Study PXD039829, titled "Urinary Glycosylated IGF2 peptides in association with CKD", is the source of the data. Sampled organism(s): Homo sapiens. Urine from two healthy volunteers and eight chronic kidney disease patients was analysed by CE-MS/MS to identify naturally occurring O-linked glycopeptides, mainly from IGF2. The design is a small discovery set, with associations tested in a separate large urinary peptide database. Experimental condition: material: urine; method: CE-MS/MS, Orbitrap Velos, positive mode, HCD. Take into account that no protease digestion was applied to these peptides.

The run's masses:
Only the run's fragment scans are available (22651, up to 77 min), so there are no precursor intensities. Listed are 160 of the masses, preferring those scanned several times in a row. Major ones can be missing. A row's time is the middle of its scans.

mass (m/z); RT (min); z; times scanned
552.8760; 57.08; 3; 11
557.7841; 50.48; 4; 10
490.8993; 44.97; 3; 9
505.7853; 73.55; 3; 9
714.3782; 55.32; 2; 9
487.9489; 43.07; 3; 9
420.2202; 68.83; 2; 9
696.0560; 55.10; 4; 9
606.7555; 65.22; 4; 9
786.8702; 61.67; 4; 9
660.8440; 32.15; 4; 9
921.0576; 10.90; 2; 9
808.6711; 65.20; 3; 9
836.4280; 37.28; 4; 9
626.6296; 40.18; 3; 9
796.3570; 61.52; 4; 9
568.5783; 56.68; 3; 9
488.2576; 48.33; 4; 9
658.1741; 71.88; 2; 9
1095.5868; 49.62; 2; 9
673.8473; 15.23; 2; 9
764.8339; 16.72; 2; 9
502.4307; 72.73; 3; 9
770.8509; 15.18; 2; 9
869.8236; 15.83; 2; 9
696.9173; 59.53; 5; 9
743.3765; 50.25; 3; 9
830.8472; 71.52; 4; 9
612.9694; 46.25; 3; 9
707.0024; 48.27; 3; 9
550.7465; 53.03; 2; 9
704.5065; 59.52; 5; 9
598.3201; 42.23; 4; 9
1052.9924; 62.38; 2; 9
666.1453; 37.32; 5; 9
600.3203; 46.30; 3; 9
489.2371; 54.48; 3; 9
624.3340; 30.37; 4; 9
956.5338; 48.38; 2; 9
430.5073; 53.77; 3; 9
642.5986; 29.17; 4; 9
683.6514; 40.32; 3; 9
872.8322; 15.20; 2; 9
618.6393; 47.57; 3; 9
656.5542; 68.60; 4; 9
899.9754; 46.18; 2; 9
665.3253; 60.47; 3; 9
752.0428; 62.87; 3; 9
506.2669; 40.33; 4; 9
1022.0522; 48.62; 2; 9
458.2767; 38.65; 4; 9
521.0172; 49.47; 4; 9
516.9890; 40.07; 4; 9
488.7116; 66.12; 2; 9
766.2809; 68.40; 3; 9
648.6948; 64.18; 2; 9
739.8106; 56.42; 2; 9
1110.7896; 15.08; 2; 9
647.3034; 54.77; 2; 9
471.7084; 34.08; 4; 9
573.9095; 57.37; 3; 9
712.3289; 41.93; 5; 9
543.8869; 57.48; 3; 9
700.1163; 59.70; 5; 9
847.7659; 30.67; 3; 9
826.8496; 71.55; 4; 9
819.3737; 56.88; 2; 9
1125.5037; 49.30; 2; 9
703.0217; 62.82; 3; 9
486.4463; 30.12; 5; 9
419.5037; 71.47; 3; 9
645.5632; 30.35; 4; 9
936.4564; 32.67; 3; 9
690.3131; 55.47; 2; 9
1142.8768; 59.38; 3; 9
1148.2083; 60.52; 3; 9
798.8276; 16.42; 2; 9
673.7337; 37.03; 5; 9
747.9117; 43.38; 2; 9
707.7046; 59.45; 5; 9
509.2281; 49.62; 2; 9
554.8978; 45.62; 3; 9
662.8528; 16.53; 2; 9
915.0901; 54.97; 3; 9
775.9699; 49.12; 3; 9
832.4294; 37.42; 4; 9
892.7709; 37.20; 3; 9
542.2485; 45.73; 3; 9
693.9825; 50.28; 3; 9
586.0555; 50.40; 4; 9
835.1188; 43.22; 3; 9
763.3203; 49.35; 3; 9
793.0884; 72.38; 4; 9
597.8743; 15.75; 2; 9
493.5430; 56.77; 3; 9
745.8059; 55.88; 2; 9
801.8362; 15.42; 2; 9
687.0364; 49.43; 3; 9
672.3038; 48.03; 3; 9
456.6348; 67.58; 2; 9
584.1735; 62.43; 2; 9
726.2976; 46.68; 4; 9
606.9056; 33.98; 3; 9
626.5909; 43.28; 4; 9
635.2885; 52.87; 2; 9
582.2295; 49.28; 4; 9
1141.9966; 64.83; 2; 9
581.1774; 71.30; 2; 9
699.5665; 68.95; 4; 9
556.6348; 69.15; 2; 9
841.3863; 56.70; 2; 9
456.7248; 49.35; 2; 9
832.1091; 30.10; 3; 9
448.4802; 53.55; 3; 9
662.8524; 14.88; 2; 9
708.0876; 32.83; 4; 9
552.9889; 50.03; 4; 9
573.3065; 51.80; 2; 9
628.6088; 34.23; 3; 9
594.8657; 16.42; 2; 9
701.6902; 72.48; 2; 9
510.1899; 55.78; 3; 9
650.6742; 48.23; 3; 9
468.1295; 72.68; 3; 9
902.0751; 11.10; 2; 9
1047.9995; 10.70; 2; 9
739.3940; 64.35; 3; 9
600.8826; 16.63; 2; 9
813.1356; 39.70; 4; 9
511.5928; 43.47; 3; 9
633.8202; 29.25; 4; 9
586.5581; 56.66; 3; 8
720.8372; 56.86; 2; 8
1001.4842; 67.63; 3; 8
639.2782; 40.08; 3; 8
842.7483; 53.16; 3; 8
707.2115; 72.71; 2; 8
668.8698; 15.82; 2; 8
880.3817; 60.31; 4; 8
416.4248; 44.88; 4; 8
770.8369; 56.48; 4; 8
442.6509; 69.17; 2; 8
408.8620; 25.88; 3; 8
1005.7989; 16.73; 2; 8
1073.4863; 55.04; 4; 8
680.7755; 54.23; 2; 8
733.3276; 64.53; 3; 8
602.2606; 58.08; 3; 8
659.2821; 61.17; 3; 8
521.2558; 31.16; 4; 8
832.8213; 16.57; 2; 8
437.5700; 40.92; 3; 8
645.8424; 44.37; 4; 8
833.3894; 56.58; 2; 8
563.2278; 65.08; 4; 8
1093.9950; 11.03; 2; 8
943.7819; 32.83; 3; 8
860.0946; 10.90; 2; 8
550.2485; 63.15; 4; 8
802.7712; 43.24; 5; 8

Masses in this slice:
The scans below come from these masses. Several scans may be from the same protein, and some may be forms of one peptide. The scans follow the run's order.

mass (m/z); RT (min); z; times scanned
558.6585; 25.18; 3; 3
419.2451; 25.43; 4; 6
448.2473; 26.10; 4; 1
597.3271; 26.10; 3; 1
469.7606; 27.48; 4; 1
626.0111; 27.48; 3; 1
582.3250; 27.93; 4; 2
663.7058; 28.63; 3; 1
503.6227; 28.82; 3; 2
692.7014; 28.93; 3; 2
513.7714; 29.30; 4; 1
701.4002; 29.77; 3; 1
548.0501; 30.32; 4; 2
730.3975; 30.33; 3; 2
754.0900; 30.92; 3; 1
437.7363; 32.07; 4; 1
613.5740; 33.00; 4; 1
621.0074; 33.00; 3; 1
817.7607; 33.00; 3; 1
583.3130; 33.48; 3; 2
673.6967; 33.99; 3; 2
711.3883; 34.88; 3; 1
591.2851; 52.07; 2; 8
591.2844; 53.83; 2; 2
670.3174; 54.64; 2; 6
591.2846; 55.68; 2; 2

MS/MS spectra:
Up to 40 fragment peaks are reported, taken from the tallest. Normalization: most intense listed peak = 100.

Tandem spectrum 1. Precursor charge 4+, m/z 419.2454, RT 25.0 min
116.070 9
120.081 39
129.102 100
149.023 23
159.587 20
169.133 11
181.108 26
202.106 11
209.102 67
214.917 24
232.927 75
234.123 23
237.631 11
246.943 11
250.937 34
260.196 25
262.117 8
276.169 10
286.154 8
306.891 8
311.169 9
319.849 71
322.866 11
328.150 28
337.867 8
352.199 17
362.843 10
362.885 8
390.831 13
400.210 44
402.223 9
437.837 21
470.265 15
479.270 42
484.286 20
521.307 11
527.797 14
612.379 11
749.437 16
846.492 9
Peak identities: [(260.196, "y2 +KL"), (521.307, "y4 +NF"), (209.102, "b2 +HA"), (237.631, "b4^2 +HK"), (479.270, "b8^2"), (319.849, "b8^3"), (527.797, "b9^2 +P"), (352.199, "b9^3"), (328.150, "b3-18"), (470.265, "b8-18^2"), (181.108, "a2"), (311.169, "PVN internal"), (484.286, "LRVD internal"), (120.081, "imm. F")]
Best candidate: HAHKLRVDPVNFKL (strong)
Source protein: Hemoglobin subunit alpha (HBA1, P69905) (or a close relative)

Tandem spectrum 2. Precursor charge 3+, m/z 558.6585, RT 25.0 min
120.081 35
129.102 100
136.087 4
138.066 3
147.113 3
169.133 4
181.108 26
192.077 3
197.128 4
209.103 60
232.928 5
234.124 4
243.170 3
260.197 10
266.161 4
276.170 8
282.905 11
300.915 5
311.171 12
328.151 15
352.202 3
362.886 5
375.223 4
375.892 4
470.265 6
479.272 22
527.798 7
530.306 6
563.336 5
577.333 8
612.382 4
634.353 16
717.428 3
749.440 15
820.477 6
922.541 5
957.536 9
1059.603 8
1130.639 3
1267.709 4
The same neutral mass as scan 1, in a different charge state and at about the same time. Recurring here: that scan's b2, b8^2, b9^2 and y2.
Peak identities: [(260.197, "y2 +KL"), (717.428, "y6"), (209.103, "b2 +HA"), (957.536, "b8"), (479.272, "b8^2"), (527.798, "b9^2 +P"), (577.333, "b10^2 +V"), (1267.709, "b11 +N"), (634.353, "b11^2"), (243.170, "y2-17"), (328.151, "b3-18"), (470.265, "b8-18^2"), (181.108, "a2"), (169.133, "PV-28 internal"), (197.128, "PV internal"), (266.161, "HK internal"), (276.170, "FK internal"), (311.171, "PVN internal"), (120.081, "imm. F")]
Best candidate: HAHKLRVDPVNFKL (strong)
Source protein: Hemoglobin subunit alpha (HBA1, P69905) (or a close relative)

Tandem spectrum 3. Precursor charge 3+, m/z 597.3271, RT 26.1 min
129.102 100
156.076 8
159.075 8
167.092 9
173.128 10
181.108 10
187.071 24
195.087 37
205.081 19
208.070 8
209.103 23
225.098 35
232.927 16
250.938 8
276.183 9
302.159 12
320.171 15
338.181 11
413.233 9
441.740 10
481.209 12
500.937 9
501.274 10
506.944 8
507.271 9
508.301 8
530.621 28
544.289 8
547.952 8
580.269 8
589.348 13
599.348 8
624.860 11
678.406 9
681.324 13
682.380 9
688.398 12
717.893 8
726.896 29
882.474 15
Peak identities: [(205.081, "y2 +DA"), (688.398, "y7"), (413.233, "y8^2 +H"), (882.474, "y9 +G"), (441.740, "y9^2"), (726.896, "y15^2"), (530.621, "y16^3 +H"), (338.181, "b3 +LSH"), (681.324, "b7"), (187.071, "y2-18"), (717.893, "y15-18^2"), (320.171, "b3-18"), (173.128, "a2")]
Best candidate: LSHGSAQVKGHGKKVADA (strong)
Source protein: Hemoglobin subunit alpha (HBA1, P69905) (or a close relative)

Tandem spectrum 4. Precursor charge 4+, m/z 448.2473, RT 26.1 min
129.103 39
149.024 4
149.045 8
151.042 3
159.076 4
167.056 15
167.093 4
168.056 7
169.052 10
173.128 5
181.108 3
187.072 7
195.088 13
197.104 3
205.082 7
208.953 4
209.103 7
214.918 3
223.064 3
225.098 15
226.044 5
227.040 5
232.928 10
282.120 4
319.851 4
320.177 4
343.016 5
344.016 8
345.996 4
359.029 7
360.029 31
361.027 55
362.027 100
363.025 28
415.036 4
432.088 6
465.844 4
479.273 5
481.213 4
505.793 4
Peak identities: [(205.082, "y2 +DA"), (505.793, "y10^2"), (187.072, "y2-18"), (320.177, "b3-18"), (173.128, "a2")]
Best candidate: LSHGSAQVKGHGKKVADA (weak)
Source protein: Hemoglobin subunit alpha (HBA1, P69905) (or a close relative), if the peptide is right

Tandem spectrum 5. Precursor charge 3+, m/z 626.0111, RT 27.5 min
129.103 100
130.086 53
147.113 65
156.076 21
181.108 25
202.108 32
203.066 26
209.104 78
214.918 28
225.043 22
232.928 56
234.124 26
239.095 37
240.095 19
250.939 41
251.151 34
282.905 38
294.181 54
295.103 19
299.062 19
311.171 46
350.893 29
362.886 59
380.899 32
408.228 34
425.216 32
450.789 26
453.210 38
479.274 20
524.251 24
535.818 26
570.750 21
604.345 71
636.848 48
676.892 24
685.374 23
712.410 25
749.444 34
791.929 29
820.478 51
Peak identities: [(147.113, "y1 +K"), (294.181, "y2 +F"), (408.228, "y3 +N"), (604.345, "y5 +PV"), (676.892, "y11^2"), (712.410, "y12^2 +A"), (203.066, "b2 +SD"), (453.210, "b4 +LH"), (524.251, "b5 +A"), (636.848, "b11^2"), (685.374, "b12^2 +P"), (791.929, "b14^2 +VN"), (129.103, "y1-18"), (130.086, "y1-17"), (425.216, "a4"), (311.171, "PVN internal")]
Best candidate: SDLHAHKLRVDPVNFK (very strong)
Source protein: Hemoglobin subunit alpha (HBA1, P69905) (or a close relative)

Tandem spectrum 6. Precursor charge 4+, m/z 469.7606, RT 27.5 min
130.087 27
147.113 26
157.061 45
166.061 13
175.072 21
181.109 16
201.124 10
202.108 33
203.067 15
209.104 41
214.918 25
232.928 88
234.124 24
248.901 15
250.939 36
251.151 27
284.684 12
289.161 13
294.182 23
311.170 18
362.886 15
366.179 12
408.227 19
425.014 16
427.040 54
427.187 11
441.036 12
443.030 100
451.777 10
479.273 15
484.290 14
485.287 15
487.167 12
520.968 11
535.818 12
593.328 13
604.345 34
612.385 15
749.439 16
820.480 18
The same neutral mass as scan 5, at another charge and at about the same time. The peaks in common include scan 5's b2, y1, y2, y3 and y5.
Peak identities: [(147.113, "y1 +K"), (294.182, "y2 +F"), (408.227, "y3 +N"), (604.345, "y5 +PV"), (520.968, "y13^3"), (203.067, "b2 +SD"), (130.087, "y1-17"), (175.072, "a2")]
Best candidate: SDLHAHKLRVDPVNFK (strong)
Source protein: Hemoglobin subunit alpha (HBA1, P69905) (or a close relative)

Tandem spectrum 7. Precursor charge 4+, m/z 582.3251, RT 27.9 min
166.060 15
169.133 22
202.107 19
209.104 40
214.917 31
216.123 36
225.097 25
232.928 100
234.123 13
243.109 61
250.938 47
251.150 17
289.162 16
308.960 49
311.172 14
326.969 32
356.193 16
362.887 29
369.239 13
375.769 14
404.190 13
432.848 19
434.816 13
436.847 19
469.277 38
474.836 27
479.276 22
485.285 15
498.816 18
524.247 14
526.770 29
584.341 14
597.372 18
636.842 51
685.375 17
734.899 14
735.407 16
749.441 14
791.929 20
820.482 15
Compared with scan 5, the neutral mass is about 450.26 Da heavier. The peaks in common include scan 5's b5, b11^2, b12^2 and b14^2. Moved by the same mass: that scan's y1 to 597.372 (y5 here).
Peak identities: [(243.109, "y2 +SH"), (356.193, "y3 +L"), (469.277, "y4 +L"), (597.372, "y5 +K"), (479.276, "y8^2 +VNF"), (524.247, "b5"), (636.842, "b11^2"), (685.375, "b12^2 +P"), (734.899, "b13^2 +V"), (791.929, "b14^2 +N"), (225.097, "y2-18"), (311.172, "PVN internal"), (735.407, "b13^2 M+1")]
Best candidate: SDLHAHKLRVDPVNFKLLSH (strong)
Source protein: Hemoglobin subunit alpha (HBA1, P69905) (or a close relative)

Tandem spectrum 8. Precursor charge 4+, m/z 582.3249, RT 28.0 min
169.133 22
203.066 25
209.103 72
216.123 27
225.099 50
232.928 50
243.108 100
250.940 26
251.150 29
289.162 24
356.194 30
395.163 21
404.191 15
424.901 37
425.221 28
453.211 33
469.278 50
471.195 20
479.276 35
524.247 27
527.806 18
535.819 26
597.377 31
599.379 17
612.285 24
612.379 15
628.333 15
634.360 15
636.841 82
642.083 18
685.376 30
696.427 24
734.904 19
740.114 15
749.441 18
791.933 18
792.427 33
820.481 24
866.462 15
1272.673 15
The same precursor as scan 7 and at about the same time. The peaks in common include that scan's b12^2, b13^2, b14^2, y2, y3, y4, y5 and y8^2.
Peak identities: [(243.108, "y2 +SH"), (356.194, "y3 +L"), (469.278, "y4 +L"), (597.377, "y5 +K"), (479.276, "y8^2 +VNF"), (527.806, "y9^2 +P"), (203.066, "b2 +SD"), (453.211, "b4 +LH"), (524.247, "b5 +A"), (1272.673, "b11"), (636.841, "b11^2"), (424.901, "b11^3"), (685.376, "b12^2 +P"), (734.904, "b13^2 +V"), (791.933, "b14^2 +N"), (225.099, "y2-18"), (628.333, "b11-17^2"), (209.103, "HA internal"), (251.150, "LH internal"), (792.427, "b14^2 M+1")]
Best candidate: SDLHAHKLRVDPVNFKLLSH (very strong)
Source protein: Hemoglobin subunit alpha (HBA1, P69905) (or a close relative)

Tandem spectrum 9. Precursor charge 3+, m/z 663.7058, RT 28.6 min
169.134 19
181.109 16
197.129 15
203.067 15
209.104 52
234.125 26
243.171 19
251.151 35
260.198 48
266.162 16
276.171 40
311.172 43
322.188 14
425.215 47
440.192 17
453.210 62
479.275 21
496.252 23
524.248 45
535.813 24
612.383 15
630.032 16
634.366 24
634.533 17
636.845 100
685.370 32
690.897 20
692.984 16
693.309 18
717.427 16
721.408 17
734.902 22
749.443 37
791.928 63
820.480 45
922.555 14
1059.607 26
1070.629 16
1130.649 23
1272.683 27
Relative to scan 6, this peptide measures about 113.08 Da heavier. Recurring here: that scan's b2. Moved by the same mass: that scan's y1 to 260.198 (y2 here), y5 to 717.427 (y6 here).
Peak identities: [(260.198, "y2 +KL"), (717.427, "y6"), (203.067, "b2 +SD"), (453.210, "b4 +LH"), (524.248, "b5 +A"), (1272.683, "b11"), (636.845, "b11^2"), (685.370, "b12^2 +P"), (734.902, "b13^2 +V"), (791.928, "b14^2 +N"), (243.171, "y2-17"), (425.215, "a4"), (496.252, "a5"), (169.134, "PV-28 internal"), (181.109, "HA-28 internal"), (197.129, "PV internal"), (209.104, "HA internal"), (251.151, "LH internal"), (266.162, "HK internal"), (276.171, "FK internal"), (311.172, "PVN internal"), (322.188, "LHA internal")]
Best candidate: SDLHAHKLRVDPVNFKL (very strong)
Source protein: Hemoglobin subunit alpha (HBA1, P69905) (or a close relative)

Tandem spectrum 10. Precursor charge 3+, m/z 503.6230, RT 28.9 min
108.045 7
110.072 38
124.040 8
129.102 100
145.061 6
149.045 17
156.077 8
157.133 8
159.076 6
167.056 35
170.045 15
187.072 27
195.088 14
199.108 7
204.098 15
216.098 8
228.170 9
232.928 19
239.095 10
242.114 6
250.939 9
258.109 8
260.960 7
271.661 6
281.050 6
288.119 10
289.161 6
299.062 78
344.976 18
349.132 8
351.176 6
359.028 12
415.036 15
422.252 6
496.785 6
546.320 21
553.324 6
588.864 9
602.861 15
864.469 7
Peak identities: [(204.098, "y2 +NA"), (228.170, "b2 +VK"), (422.252, "b4 +GH"), (546.320, "b11^2"), (602.861, "b12^2 +L"), (187.072, "y2-17"), (288.119, "y3-17"), (258.109, "ADA internal"), (110.072, "imm. H")]
Best candidate: VKGHGKKVADALTNA (strong)
Source protein: Hemoglobin subunit alpha (HBA1, P69905) (or a close relative)

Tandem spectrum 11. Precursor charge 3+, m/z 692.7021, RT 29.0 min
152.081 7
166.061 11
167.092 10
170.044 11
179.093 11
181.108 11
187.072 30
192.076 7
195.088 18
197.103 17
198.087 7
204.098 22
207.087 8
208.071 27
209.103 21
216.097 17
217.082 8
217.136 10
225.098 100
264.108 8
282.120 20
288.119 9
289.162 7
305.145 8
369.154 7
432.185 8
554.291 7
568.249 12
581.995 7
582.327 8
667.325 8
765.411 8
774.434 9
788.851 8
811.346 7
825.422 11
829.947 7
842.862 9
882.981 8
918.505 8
Peak identities: [(204.098, "y2 +NA"), (305.145, "y3 +T"), (225.098, "b2 +SH"), (282.120, "b3 +G"), (369.154, "b4 +S"), (568.249, "b6 +AQ"), (667.325, "b7 +V"), (829.947, "b17^2"), (187.072, "y2-17"), (288.119, "y3-17"), (207.087, "b2-18"), (264.108, "b3-18"), (197.103, "a2"), (167.092, "HG-28 internal"), (195.088, "HG internal"), (198.087, "TN-18 internal"), (216.097, "TN internal")]
Best candidate: SHGSAQVKGHGKKVADALTNA (strong)
Source protein: Hemoglobin subunit alpha (HBA1, P69905) (or a close relative)

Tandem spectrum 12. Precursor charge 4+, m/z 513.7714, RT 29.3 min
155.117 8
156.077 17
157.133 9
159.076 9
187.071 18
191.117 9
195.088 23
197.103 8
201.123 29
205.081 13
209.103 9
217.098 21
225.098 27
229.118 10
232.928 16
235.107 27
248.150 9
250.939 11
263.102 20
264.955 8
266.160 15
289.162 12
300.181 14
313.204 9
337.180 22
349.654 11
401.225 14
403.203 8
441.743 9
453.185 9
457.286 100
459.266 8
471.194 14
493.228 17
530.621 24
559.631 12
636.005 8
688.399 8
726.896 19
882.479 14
Against scan 3, the neutral mass is about 262.10 Da heavier. Shared peaks include scan 3's y2, y7, y9, y9^2, y15^2 and y16^3.
Peak identities: [(205.081, "y2 +DA"), (688.399, "y7"), (882.479, "y9 +GH"), (441.743, "y9^2"), (726.896, "y15^2"), (530.621, "y16^3 +H"), (559.631, "y17^3 +S"), (263.102, "b2 +FD"), (187.071, "y2-18"), (235.107, "a2")]
Best candidate: FDLSHGSAQVKGHGKKVADA (strong)
Source protein: Hemoglobin subunit alpha (HBA1, P69905) (or a close relative)

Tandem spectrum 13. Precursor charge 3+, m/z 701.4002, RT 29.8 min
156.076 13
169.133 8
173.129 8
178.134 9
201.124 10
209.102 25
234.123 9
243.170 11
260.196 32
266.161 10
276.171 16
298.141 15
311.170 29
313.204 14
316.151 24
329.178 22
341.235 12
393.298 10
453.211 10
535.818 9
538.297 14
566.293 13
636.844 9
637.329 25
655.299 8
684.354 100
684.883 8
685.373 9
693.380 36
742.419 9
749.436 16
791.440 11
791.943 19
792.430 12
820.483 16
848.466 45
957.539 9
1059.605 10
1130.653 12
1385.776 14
Against scan 9, the neutral mass is about 113.08 Da heavier. The peaks in common include that scan's y2. Shifted by that mass, divided by the ion's charge: scan 9's b2 to 316.151 (b3 here), b4 to 566.293 (b5 here), b5 to 637.329 (b6 here), b11 to 1385.776 (b12 here), b11^2 to 693.380 (b12^2 here).
Peak identities: [(260.196, "y2 +KL"), (201.124, "b2 +LS"), (316.151, "b3 +D"), (566.293, "b5 +LH"), (637.329, "b6 +A"), (1385.776, "b12"), (693.380, "b12^2"), (791.440, "b14^2 +PV"), (848.466, "b15^2 +N"), (243.170, "y2-17"), (298.141, "b3-18"), (684.883, "b12-17^2"), (173.129, "a2"), (538.297, "a5"), (311.170, "PVN internal"), (453.211, "SDLH internal"), (791.943, "b14^2 M+1")]
Best candidate: LSDLHAHKLRVDPVNFKL (strong)
Source protein: Hemoglobin subunit alpha (HBA1, P69905) (or a close relative)

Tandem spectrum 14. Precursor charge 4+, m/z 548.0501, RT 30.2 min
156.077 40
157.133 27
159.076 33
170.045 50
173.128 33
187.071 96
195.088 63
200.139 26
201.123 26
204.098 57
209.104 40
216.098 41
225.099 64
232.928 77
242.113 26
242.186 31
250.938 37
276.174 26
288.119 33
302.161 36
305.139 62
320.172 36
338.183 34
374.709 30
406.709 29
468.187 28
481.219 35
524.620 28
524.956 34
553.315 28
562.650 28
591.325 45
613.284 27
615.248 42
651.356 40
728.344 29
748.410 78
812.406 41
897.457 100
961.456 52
Peak identities: [(204.098, "y2 +NA"), (201.123, "b2 +LS"), (338.183, "b3 +H"), (591.325, "b18^3"), (187.071, "y2-17"), (288.119, "y3-17"), (320.172, "b3-18"), (173.128, "a2"), (216.098, "GSA internal")]
Best candidate: LSHGSAQVKGHGKKVADALTNA (weak)
Source protein: Hemoglobin subunit alpha (HBA1, P69905) (or a close relative), if the peptide is right

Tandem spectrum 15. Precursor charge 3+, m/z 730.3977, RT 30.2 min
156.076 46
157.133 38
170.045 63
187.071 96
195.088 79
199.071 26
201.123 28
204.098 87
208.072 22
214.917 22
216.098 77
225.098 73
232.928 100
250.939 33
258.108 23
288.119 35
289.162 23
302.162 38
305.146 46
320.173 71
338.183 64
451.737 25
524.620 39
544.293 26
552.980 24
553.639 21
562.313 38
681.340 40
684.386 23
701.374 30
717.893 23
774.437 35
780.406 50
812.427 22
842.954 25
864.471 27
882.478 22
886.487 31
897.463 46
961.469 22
Against scan 11, this peptide measures about 113.09 Da heavier. Shared peaks include that scan's y2 and y3. Moved by the same mass, divided by the ion's charge: that scan's b2 to 338.183 (b3 here), b6 to 681.340 (b7 here), b7 to 780.406 (b8 here), b17^2 to 886.487 (b18^2 here).
Peak identities: [(204.098, "y2 +NA"), (305.146, "y3 +T"), (201.123, "b2 +LS"), (338.183, "b3 +H"), (681.340, "b7"), (780.406, "b8 +V"), (886.487, "b18^2"), (187.071, "y2-17"), (288.119, "y3-17"), (320.173, "b3-18"), (216.098, "GSA internal"), (258.108, "ADA internal")]
Best candidate: LSHGSAQVKGHGKKVADALTNA (strong)
Source protein: Hemoglobin subunit alpha (HBA1, P69905) (or a close relative)

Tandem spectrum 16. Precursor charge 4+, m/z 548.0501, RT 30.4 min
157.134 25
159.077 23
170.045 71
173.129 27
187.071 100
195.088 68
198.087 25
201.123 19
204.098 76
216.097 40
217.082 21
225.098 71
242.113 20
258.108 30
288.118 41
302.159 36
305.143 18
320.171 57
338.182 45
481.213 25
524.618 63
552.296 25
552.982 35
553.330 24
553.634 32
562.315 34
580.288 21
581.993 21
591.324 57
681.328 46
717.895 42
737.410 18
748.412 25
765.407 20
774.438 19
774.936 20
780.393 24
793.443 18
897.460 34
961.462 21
Same neutral mass as scan 15, in a different charge state and at about the same time. The peaks in common include that scan's b2, b3, b7, b8, y2 and y3.
Peak identities: [(204.098, "y2 +NA"), (305.143, "y3 +T"), (201.123, "b2 +LS"), (338.182, "b3 +H"), (681.328, "b7"), (780.393, "b8 +V"), (793.443, "b16^2"), (591.324, "b18^3 +DA"), (187.071, "y2-17"), (288.118, "y3-17"), (320.171, "b3-18"), (173.129, "a2"), (198.087, "GSA-18 internal"), (216.097, "GSA internal"), (258.108, "ADA internal")]
Best candidate: LSHGSAQVKGHGKKVADALTNA (strong)
Source protein: Hemoglobin subunit alpha (HBA1, P69905) (or a close relative)

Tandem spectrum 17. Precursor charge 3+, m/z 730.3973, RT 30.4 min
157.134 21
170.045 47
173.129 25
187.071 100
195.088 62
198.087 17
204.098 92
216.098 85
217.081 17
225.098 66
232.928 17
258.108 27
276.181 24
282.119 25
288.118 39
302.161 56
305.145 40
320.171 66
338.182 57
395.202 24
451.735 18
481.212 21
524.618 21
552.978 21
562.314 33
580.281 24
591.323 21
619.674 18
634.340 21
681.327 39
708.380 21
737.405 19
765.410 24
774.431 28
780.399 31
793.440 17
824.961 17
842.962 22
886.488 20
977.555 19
The same precursor as scan 15 and at about the same time. Shared peaks include that scan's b3, b7, b8, b18^2, y2 and y3.
Peak identities: [(204.098, "y2 +NA"), (305.145, "y3 +T"), (338.182, "b3 +LSH"), (395.202, "b4 +G"), (681.327, "b7 +SAQ"), (780.399, "b8 +V"), (793.440, "b16^2"), (886.488, "b18^2 +DA"), (187.071, "y2-17"), (288.118, "y3-17"), (320.171, "b3-18"), (173.129, "a2"), (195.088, "HG internal"), (198.087, "TN-18 internal"), (216.098, "TN internal"), (225.098, "SH internal"), (258.108, "ADA internal"), (282.119, "SHG internal")]
Best candidate: LSHGSAQVKGHGKKVADALTNA (strong)
Source protein: Hemoglobin subunit alpha (HBA1, P69905) (or a close relative)

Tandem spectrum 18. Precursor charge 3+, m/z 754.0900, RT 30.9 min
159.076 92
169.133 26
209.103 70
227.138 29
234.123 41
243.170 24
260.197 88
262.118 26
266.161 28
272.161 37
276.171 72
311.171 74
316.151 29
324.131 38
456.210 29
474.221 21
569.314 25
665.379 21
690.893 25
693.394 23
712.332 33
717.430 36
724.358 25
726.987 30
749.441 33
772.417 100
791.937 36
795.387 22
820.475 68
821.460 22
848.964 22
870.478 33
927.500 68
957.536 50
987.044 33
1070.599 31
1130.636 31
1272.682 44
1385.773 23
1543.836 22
Compared with scan 13, the neutral mass is about 158.07 Da heavier. Shared peaks include that scan's y2. Moved by the same mass, divided by the ion's charge: that scan's b3 to 474.221 (b5 here), b5 to 724.358 (b7 here), b6 to 795.387 (b8 here), b12 to 1543.836 (b14 here), b12^2 to 772.417 (b14^2 here).
Peak identities: [(260.197, "y2 +KL"), (717.430, "y6"), (159.076, "b2 +SA"), (272.161, "b3 +L"), (474.221, "b5 +SD"), (724.358, "b7 +LH"), (795.387, "b8 +A"), (665.379, "b12^2"), (1543.836, "b14 +VD"), (772.417, "b14^2"), (870.478, "b16^2 +PV"), (927.500, "b17^2 +N"), (243.170, "y2-17"), (1070.599, "y9-17"), (456.210, "b5-18"), (1130.636, "precursor^2"), (209.103, "HA internal"), (234.123, "NF-28 internal"), (262.118, "NF internal"), (266.161, "HK internal"), (276.171, "FK internal"), (311.171, "PVN internal"), (316.151, "LSD internal")]
Best candidate: SALSDLHAHKLRVDPVNFKL (very strong)
Source protein: Hemoglobin subunit alpha (HBA1, P69905) (or a close relative)

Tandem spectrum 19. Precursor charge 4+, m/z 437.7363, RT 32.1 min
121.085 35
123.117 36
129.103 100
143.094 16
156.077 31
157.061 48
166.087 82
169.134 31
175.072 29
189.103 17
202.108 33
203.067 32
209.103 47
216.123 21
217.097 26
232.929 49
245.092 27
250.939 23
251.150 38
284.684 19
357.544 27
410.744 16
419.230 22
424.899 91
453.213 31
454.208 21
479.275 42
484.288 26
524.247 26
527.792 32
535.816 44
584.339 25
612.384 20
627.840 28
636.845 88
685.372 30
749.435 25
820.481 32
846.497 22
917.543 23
Compared with scan 5, this peptide measures about 128.10 Da lighter. Recurring here: scan 5's b2, b4, b5, b11^2 and b12^2. Moved by the same mass: scan 5's y2 to 166.087 (y1 here).
Peak identities: [(166.087, "y1 +F"), (203.067, "b2 +SD"), (453.213, "b4 +LH"), (524.247, "b5 +A"), (636.845, "b11^2"), (424.899, "b11^3"), (685.372, "b12^2 +P"), (627.840, "b11-18^2"), (175.072, "a2"), (484.288, "LRVD internal")]
Best candidate: SDLHAHKLRVDPVNF (strong)
Source protein: Hemoglobin subunit alpha (HBA1, P69905) (or a close relative)

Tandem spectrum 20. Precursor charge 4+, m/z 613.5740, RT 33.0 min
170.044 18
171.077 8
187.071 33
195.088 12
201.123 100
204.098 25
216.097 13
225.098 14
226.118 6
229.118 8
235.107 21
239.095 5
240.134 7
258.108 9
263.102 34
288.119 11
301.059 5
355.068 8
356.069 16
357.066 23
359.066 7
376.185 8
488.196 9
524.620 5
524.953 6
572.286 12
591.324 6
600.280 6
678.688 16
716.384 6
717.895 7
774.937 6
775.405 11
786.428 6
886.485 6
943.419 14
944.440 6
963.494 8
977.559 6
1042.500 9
Against scan 16, the neutral mass is about 262.10 Da heavier. The peaks in common include scan 16's y2. Moved by the same mass, divided by the ion's charge: scan 16's b3 to 600.280 (b5 here), b7 to 943.419 (b9 here), b8 to 1042.500 (b10 here), b18^3 to 678.688 (b20^3 here).
Peak identities: [(204.098, "y2 +NA"), (263.102, "b2 +FD"), (376.185, "b3 +L"), (600.280, "b5 +SH"), (943.419, "b9"), (1042.500, "b10 +V"), (775.405, "b15^2"), (678.688, "b20^3"), (716.384, "b21^3 +L"), (187.071, "y2-17"), (288.119, "y3-17"), (235.107, "a2"), (572.286, "a5"), (216.097, "GSA internal"), (258.108, "ADA internal")]
Best candidate: FDLSHGSAQVKGHGKKVADALTNA (strong)
Source protein: Hemoglobin subunit alpha (HBA1, P69905) (or a close relative)

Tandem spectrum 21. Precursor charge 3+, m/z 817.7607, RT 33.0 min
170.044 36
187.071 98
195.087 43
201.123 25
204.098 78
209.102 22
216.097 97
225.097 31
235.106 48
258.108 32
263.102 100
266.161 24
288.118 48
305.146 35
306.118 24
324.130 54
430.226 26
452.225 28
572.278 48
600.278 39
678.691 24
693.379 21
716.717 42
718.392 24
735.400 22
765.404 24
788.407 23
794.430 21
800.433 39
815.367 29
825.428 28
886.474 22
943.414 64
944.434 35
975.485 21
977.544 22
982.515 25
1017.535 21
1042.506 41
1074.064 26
The same neutral mass as scan 20, in a different charge state and at about the same time. The peaks in common include that scan's b2, b5, b10 and y2.
Peak identities: [(204.098, "y2 +NA"), (305.146, "y3 +T"), (263.102, "b2 +FD"), (600.278, "b5 +LSH"), (815.367, "b8 +GSA"), (1042.506, "b10 +QV"), (1017.535, "b20^2"), (1074.064, "b21^2 +L"), (187.071, "y2-17"), (288.118, "y3-17"), (235.106, "a2"), (195.087, "HG internal"), (201.123, "LS internal"), (216.097, "TN internal"), (225.097, "SH internal"), (258.108, "ADA internal")]
Best candidate: FDLSHGSAQVKGHGKKVADALTNA (strong)
Source protein: Hemoglobin subunit alpha (HBA1, P69905) (or a close relative)

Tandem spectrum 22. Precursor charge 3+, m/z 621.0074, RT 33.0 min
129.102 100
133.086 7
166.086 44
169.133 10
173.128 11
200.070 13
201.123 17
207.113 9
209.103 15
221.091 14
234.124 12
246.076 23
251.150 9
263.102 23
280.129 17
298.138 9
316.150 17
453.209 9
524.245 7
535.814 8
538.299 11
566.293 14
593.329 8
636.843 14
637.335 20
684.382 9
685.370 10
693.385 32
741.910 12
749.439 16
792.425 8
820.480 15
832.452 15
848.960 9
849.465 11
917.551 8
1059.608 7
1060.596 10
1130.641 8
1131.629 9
Relative to scan 19, this peptide measures about 113.08 Da heavier. Recurring here: scan 19's y1. Shifted by that mass, divided by the ion's charge: that scan's b2 to 316.150 (b3 here), b4 to 566.293 (b5 here), b5 to 637.335 (b6 here), b11^2 to 693.385 (b12^2 here), b12^2 to 741.910 (b13^2 here).
Peak identities: [(166.086, "y1 +F"), (280.129, "y2 +N"), (201.123, "b2 +LS"), (316.150, "b3 +D"), (566.293, "b5 +LH"), (637.335, "b6 +A"), (693.385, "b12^2"), (741.910, "b13^2 +P"), (263.102, "y2-17"), (298.138, "b3-18"), (684.382, "b12-18^2"), (173.128, "a2"), (538.299, "a5"), (453.209, "SDLH internal")]
Best candidate: LSDLHAHKLRVDPVNF (very strong)
Source protein: Hemoglobin subunit alpha (HBA1, P69905) (or a close relative)

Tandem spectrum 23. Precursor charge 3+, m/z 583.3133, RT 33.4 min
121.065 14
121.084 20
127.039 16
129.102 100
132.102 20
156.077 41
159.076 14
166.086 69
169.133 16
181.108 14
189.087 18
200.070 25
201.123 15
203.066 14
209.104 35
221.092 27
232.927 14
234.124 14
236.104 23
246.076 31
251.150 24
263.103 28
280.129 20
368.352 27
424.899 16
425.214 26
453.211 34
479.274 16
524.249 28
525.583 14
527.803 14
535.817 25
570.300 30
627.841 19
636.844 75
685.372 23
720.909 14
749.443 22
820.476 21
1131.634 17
Same neutral mass as scan 19, in a different charge state. The peaks in common include scan 19's b2, b4, b5, b11^2, b12^2 and y1.
Peak identities: [(166.086, "y1 +F"), (280.129, "y2 +N"), (203.066, "b2 +SD"), (453.211, "b4 +LH"), (524.249, "b5 +A"), (636.844, "b11^2"), (685.372, "b12^2 +P"), (263.103, "y2-17"), (627.841, "b11-18^2"), (425.214, "a4")]
Best candidate: SDLHAHKLRVDPVNF (very strong)
Source protein: Hemoglobin subunit alpha (HBA1, P69905) (or a close relative)

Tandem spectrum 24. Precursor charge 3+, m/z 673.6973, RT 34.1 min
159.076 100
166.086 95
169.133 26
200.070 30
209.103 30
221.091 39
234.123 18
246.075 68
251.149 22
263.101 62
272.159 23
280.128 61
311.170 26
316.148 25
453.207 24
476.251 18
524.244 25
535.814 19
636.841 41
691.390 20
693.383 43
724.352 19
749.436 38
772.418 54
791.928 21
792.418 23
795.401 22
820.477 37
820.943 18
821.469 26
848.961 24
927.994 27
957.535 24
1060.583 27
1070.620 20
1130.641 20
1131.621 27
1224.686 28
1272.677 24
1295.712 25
Compared with scan 22, the neutral mass is about 158.07 Da heavier. Recurring here: scan 22's y1 and y2. Moved by the same mass, divided by the ion's charge: scan 22's b5 to 724.352 (b7 here), b6 to 795.401 (b8 here), b12^2 to 772.418 (b14^2 here), b13^2 to 820.943 (b15^2 here).
Peak identities: [(166.086, "y1 +F"), (280.128, "y2 +N"), (476.251, "y4 +PV"), (1224.686, "y10"), (1295.712, "y11 +A"), (159.076, "b2 +SA"), (272.159, "b3 +L"), (724.352, "b7"), (795.401, "b8 +A"), (772.418, "b14^2"), (820.943, "b15^2 +P"), (263.101, "y2-17"), (209.103, "HA internal"), (251.149, "LH internal"), (311.170, "PVN internal"), (316.148, "LSD internal"), (453.207, "SDLH internal")]
Best candidate: SALSDLHAHKLRVDPVNF (strong)
Source protein: Hemoglobin subunit alpha (HBA1, P69905) (or a close relative)

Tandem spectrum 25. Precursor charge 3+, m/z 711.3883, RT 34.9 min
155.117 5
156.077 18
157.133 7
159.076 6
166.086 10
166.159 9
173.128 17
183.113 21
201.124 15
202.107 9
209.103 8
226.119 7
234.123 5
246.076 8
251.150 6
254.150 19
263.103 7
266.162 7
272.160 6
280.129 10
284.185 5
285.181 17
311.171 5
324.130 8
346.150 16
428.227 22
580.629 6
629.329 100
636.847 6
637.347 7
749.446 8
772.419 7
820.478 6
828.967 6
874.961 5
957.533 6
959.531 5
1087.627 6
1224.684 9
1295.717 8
Relative to scan 24, the neutral mass is about 113.07 Da heavier. Recurring here: that scan's y1, y2, y10 and y11. Moved by the same mass, divided by the ion's charge: that scan's b14^2 to 828.967 (b15^2 here).
Peak identities: [(166.086, "y1 +F"), (280.129, "y2 +N"), (959.531, "y8"), (1087.627, "y9 +K"), (1224.684, "y10 +H"), (1295.717, "y11 +A"), (201.124, "b2 +LS"), (272.160, "b3 +A"), (828.967, "b15^2"), (263.103, "y2-17"), (183.113, "b2-18"), (254.150, "b3-18"), (173.128, "a2"), (311.171, "PVN internal")]
Best candidate: LSALSDLHAHKLRVDPVNF (strong)
Source protein: Hemoglobin subunit alpha (HBA1, P69905) (or a close relative)

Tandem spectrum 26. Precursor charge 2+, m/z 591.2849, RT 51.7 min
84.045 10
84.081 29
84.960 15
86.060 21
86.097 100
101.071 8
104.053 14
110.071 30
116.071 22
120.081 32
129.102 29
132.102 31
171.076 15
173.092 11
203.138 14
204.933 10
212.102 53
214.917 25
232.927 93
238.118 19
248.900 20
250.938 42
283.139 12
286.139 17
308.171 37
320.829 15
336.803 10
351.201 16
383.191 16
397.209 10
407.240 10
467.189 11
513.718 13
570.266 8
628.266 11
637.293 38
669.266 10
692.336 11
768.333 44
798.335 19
Peak identities: [(132.102, "y1 +L"), (203.138, "y2 +A"), (308.171, "b3 +VAH"), (407.240, "b4 +V"), (637.293, "b6 +DD"), (768.333, "b7 +M"), (397.209, "y4-17"), (283.139, "PNA internal"), (467.189, "HVDD internal"), (86.097, "imm. L/I"), (104.053, "imm. M"), (110.071, "imm. H")]
Best candidate: VAHVDDMPNAL (very strong)
Source protein: Hemoglobin subunit alpha (HBA1, P69905) (or a close relative)

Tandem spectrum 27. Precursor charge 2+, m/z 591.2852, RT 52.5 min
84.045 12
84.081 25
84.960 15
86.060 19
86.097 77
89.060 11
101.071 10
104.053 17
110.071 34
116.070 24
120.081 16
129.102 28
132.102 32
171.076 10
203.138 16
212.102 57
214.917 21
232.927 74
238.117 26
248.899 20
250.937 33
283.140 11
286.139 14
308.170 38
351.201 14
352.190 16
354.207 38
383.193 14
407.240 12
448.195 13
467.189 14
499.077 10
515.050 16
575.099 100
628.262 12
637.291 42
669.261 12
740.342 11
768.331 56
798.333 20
The same precursor as scan 26. Recurring here: that scan's b3, b4, b6, b7, y1 and y2.
Peak identities: [(132.102, "y1 +L"), (203.138, "y2 +A"), (308.170, "b3 +VAH"), (407.240, "b4 +V"), (637.291, "b6 +DD"), (768.331, "b7 +M"), (740.342, "a7"), (283.140, "PNA internal"), (467.189, "HVDD internal"), (86.097, "imm. L/I"), (104.053, "imm. M"), (110.071, "imm. H")]
Best candidate: VAHVDDMPNAL (very strong)
Source protein: Hemoglobin subunit alpha (HBA1, P69905) (or a close relative)

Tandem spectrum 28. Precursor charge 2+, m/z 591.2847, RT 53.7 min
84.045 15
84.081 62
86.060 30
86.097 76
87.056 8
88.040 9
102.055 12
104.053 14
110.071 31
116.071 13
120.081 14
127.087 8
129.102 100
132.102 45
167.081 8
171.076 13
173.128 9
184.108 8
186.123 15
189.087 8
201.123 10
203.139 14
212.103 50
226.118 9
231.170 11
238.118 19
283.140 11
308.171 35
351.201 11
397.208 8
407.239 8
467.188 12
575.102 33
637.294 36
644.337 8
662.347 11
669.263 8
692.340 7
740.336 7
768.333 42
Same precursor as scan 26, but 2 min later. The peaks in common include that scan's b3, b4, b6, b7, y1 and y2.
Peak identities: [(132.102, "y1 +L"), (203.139, "y2 +A"), (308.171, "b3 +VAH"), (407.239, "b4 +V"), (637.294, "b6 +DD"), (768.333, "b7 +M"), (397.208, "y4-17"), (740.336, "a7"), (283.140, "PNA internal"), (467.188, "HVDD internal"), (86.097, "imm. L/I"), (87.056, "imm. N"), (88.040, "imm. D"), (104.053, "imm. M"), (110.071, "imm. H")]
Best candidate: VAHVDDMPNAL (very strong)
Source protein: Hemoglobin subunit alpha (HBA1, P69905) (or a close relative)

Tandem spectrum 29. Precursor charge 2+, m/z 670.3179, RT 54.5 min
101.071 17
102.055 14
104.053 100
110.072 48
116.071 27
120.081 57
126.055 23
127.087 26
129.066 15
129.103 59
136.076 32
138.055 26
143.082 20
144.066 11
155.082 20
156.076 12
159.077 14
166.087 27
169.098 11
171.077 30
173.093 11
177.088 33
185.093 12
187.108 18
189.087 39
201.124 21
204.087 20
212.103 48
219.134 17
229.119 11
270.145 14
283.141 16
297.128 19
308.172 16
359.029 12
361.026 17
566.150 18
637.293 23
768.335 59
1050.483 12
Relative to scan 27, this peptide measures about 158.07 Da heavier. Shared peaks include scan 27's b3, b6 and b7.
Peak identities: [(177.088, "y2 +SA"), (308.172, "b3 +VAH"), (637.293, "b6 +VDD"), (768.335, "b7 +M"), (1050.483, "b10 +PNA"), (159.077, "y2-18"), (283.141, "PNA internal"), (104.053, "imm. M"), (110.072, "imm. H")]
Best candidate: VAHVDDMPNALSA (strong)
Source protein: Hemoglobin subunit alpha (HBA1, P69905) (or a close relative)

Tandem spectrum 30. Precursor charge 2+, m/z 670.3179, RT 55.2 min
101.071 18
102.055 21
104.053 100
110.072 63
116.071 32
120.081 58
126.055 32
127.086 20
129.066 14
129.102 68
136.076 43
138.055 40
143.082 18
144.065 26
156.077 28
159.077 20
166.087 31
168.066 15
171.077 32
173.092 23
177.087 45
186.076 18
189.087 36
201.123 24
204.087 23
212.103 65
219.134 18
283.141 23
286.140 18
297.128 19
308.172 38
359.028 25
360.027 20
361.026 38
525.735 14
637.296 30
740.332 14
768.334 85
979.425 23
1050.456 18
Same precursor as scan 29. Shared peaks include that scan's b3, b6, b7 and y2.
Peak identities: [(177.087, "y2 +SA"), (308.172, "b3 +VAH"), (637.296, "b6 +VDD"), (768.334, "b7 +M"), (979.425, "b9 +PN"), (1050.456, "b10 +A"), (525.735, "b10^2"), (159.077, "y2-18"), (283.141, "PNA internal"), (104.053, "imm. M"), (110.072, "imm. H")]
Best candidate: VAHVDDMPNALSA (very strong)
Source protein: Hemoglobin subunit alpha (HBA1, P69905) (or a close relative)

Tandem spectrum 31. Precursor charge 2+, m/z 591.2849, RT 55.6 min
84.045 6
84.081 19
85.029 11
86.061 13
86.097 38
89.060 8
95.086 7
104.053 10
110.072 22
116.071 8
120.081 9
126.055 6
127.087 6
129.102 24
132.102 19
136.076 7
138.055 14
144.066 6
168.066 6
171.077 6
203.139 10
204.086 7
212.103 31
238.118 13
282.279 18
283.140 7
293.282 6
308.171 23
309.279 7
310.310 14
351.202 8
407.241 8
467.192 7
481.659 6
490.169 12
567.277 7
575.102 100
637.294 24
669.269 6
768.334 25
The same precursor as scan 26, but 4 min later. The peaks in common include that scan's b3, b4, b6, b7, y1 and y2.
Peak identities: [(132.102, "y1 +L"), (203.139, "y2 +A"), (308.171, "b3 +VAH"), (407.241, "b4 +V"), (637.294, "b6 +DD"), (768.334, "b7 +M"), (283.140, "PNA internal"), (86.097, "imm. L/I"), (104.053, "imm. M"), (110.072, "imm. H")]
Best candidate: VAHVDDMPNAL (very strong)
Source protein: Hemoglobin subunit alpha (HBA1, P69905) (or a close relative)

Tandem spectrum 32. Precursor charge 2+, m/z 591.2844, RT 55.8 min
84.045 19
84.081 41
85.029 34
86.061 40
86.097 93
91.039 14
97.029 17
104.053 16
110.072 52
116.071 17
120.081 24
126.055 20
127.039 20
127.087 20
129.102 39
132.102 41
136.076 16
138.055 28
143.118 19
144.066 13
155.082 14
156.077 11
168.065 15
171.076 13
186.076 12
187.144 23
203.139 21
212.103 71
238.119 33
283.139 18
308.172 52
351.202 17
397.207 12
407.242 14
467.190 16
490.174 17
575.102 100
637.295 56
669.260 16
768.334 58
The same precursor as scan 28, but 2 min later. Recurring here: that scan's b3, b4, b6, b7, y1 and y2.
Peak identities: [(132.102, "y1 +L"), (203.139, "y2 +A"), (308.172, "b3 +VAH"), (407.242, "b4 +V"), (637.295, "b6 +DD"), (768.334, "b7 +M"), (397.207, "y4-17"), (143.118, "a2"), (283.139, "PNA internal"), (467.190, "HVDD internal"), (86.097, "imm. L/I"), (104.053, "imm. M"), (110.072, "imm. H")]
Best candidate: VAHVDDMPNAL (very strong)
Source protein: Hemoglobin subunit alpha (HBA1, P69905) (or a close relative)

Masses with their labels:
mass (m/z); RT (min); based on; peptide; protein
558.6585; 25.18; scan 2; HAHKLRVDPVNFKL; HBA1 (or a close relative)
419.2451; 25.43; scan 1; HAHKLRVDPVNFKL; HBA1 (or a close relative)
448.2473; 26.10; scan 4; LSHGSAQVKGHGKKVADA (uncertain); HBA1 (or a close relative), if the peptide is right
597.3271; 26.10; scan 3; LSHGSAQVKGHGKKVADA; HBA1 (or a close relative)
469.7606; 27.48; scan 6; SDLHAHKLRVDPVNFK; HBA1 (or a close relative)
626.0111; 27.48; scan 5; SDLHAHKLRVDPVNFK; HBA1 (or a close relative)
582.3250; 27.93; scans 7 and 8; SDLHAHKLRVDPVNFKLLSH; HBA1 (or a close relative)
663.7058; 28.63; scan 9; SDLHAHKLRVDPVNFKL; HBA1 (or a close relative)
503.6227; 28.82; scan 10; VKGHGKKVADALTNA; HBA1 (or a close relative)
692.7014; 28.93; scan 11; SHGSAQVKGHGKKVADALTNA; HBA1 (or a close relative)
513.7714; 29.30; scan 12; FDLSHGSAQVKGHGKKVADA; HBA1 (or a close relative)
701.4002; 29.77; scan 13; LSDLHAHKLRVDPVNFKL; HBA1 (or a close relative)
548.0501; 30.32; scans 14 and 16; LSHGSAQVKGHGKKVADALTNA; HBA1 (or a close relative)
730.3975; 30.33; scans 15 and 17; LSHGSAQVKGHGKKVADALTNA; HBA1 (or a close relative)
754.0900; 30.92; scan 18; SALSDLHAHKLRVDPVNFKL; HBA1 (or a close relative)
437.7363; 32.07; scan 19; SDLHAHKLRVDPVNF; HBA1 (or a close relative)
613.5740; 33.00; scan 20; FDLSHGSAQVKGHGKKVADALTNA; HBA1 (or a close relative)
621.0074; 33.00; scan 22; LSDLHAHKLRVDPVNF; HBA1 (or a close relative)
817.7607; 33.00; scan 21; FDLSHGSAQVKGHGKKVADALTNA; HBA1 (or a close relative)
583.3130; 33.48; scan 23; SDLHAHKLRVDPVNF; HBA1 (or a close relative)
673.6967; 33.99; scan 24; SALSDLHAHKLRVDPVNF; HBA1 (or a close relative)
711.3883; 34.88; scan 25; LSALSDLHAHKLRVDPVNF; HBA1 (or a close relative)
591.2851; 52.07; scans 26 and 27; VAHVDDMPNAL; HBA1 (or a close relative)
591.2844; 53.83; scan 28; VAHVDDMPNAL; HBA1 (or a close relative)
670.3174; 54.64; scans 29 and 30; VAHVDDMPNALSA; HBA1 (or a close relative)
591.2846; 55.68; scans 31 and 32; VAHVDDMPNAL; HBA1 (or a close relative)

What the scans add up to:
- Scans 1, 2, 3, 5, 6, 7, 8, 9, 10, 11, 12, 13, 15, 16, 17, 18, 19, 20, 21, 22, 23, 24, 25, 26, 27, 28, 29, 30, 31 and 32: 18 peptides of Hemoglobin subunit alpha (HBA1, P69905). These scans cover residues 47-104 of its 142 residues. Scans 4 and 14 may belong here too.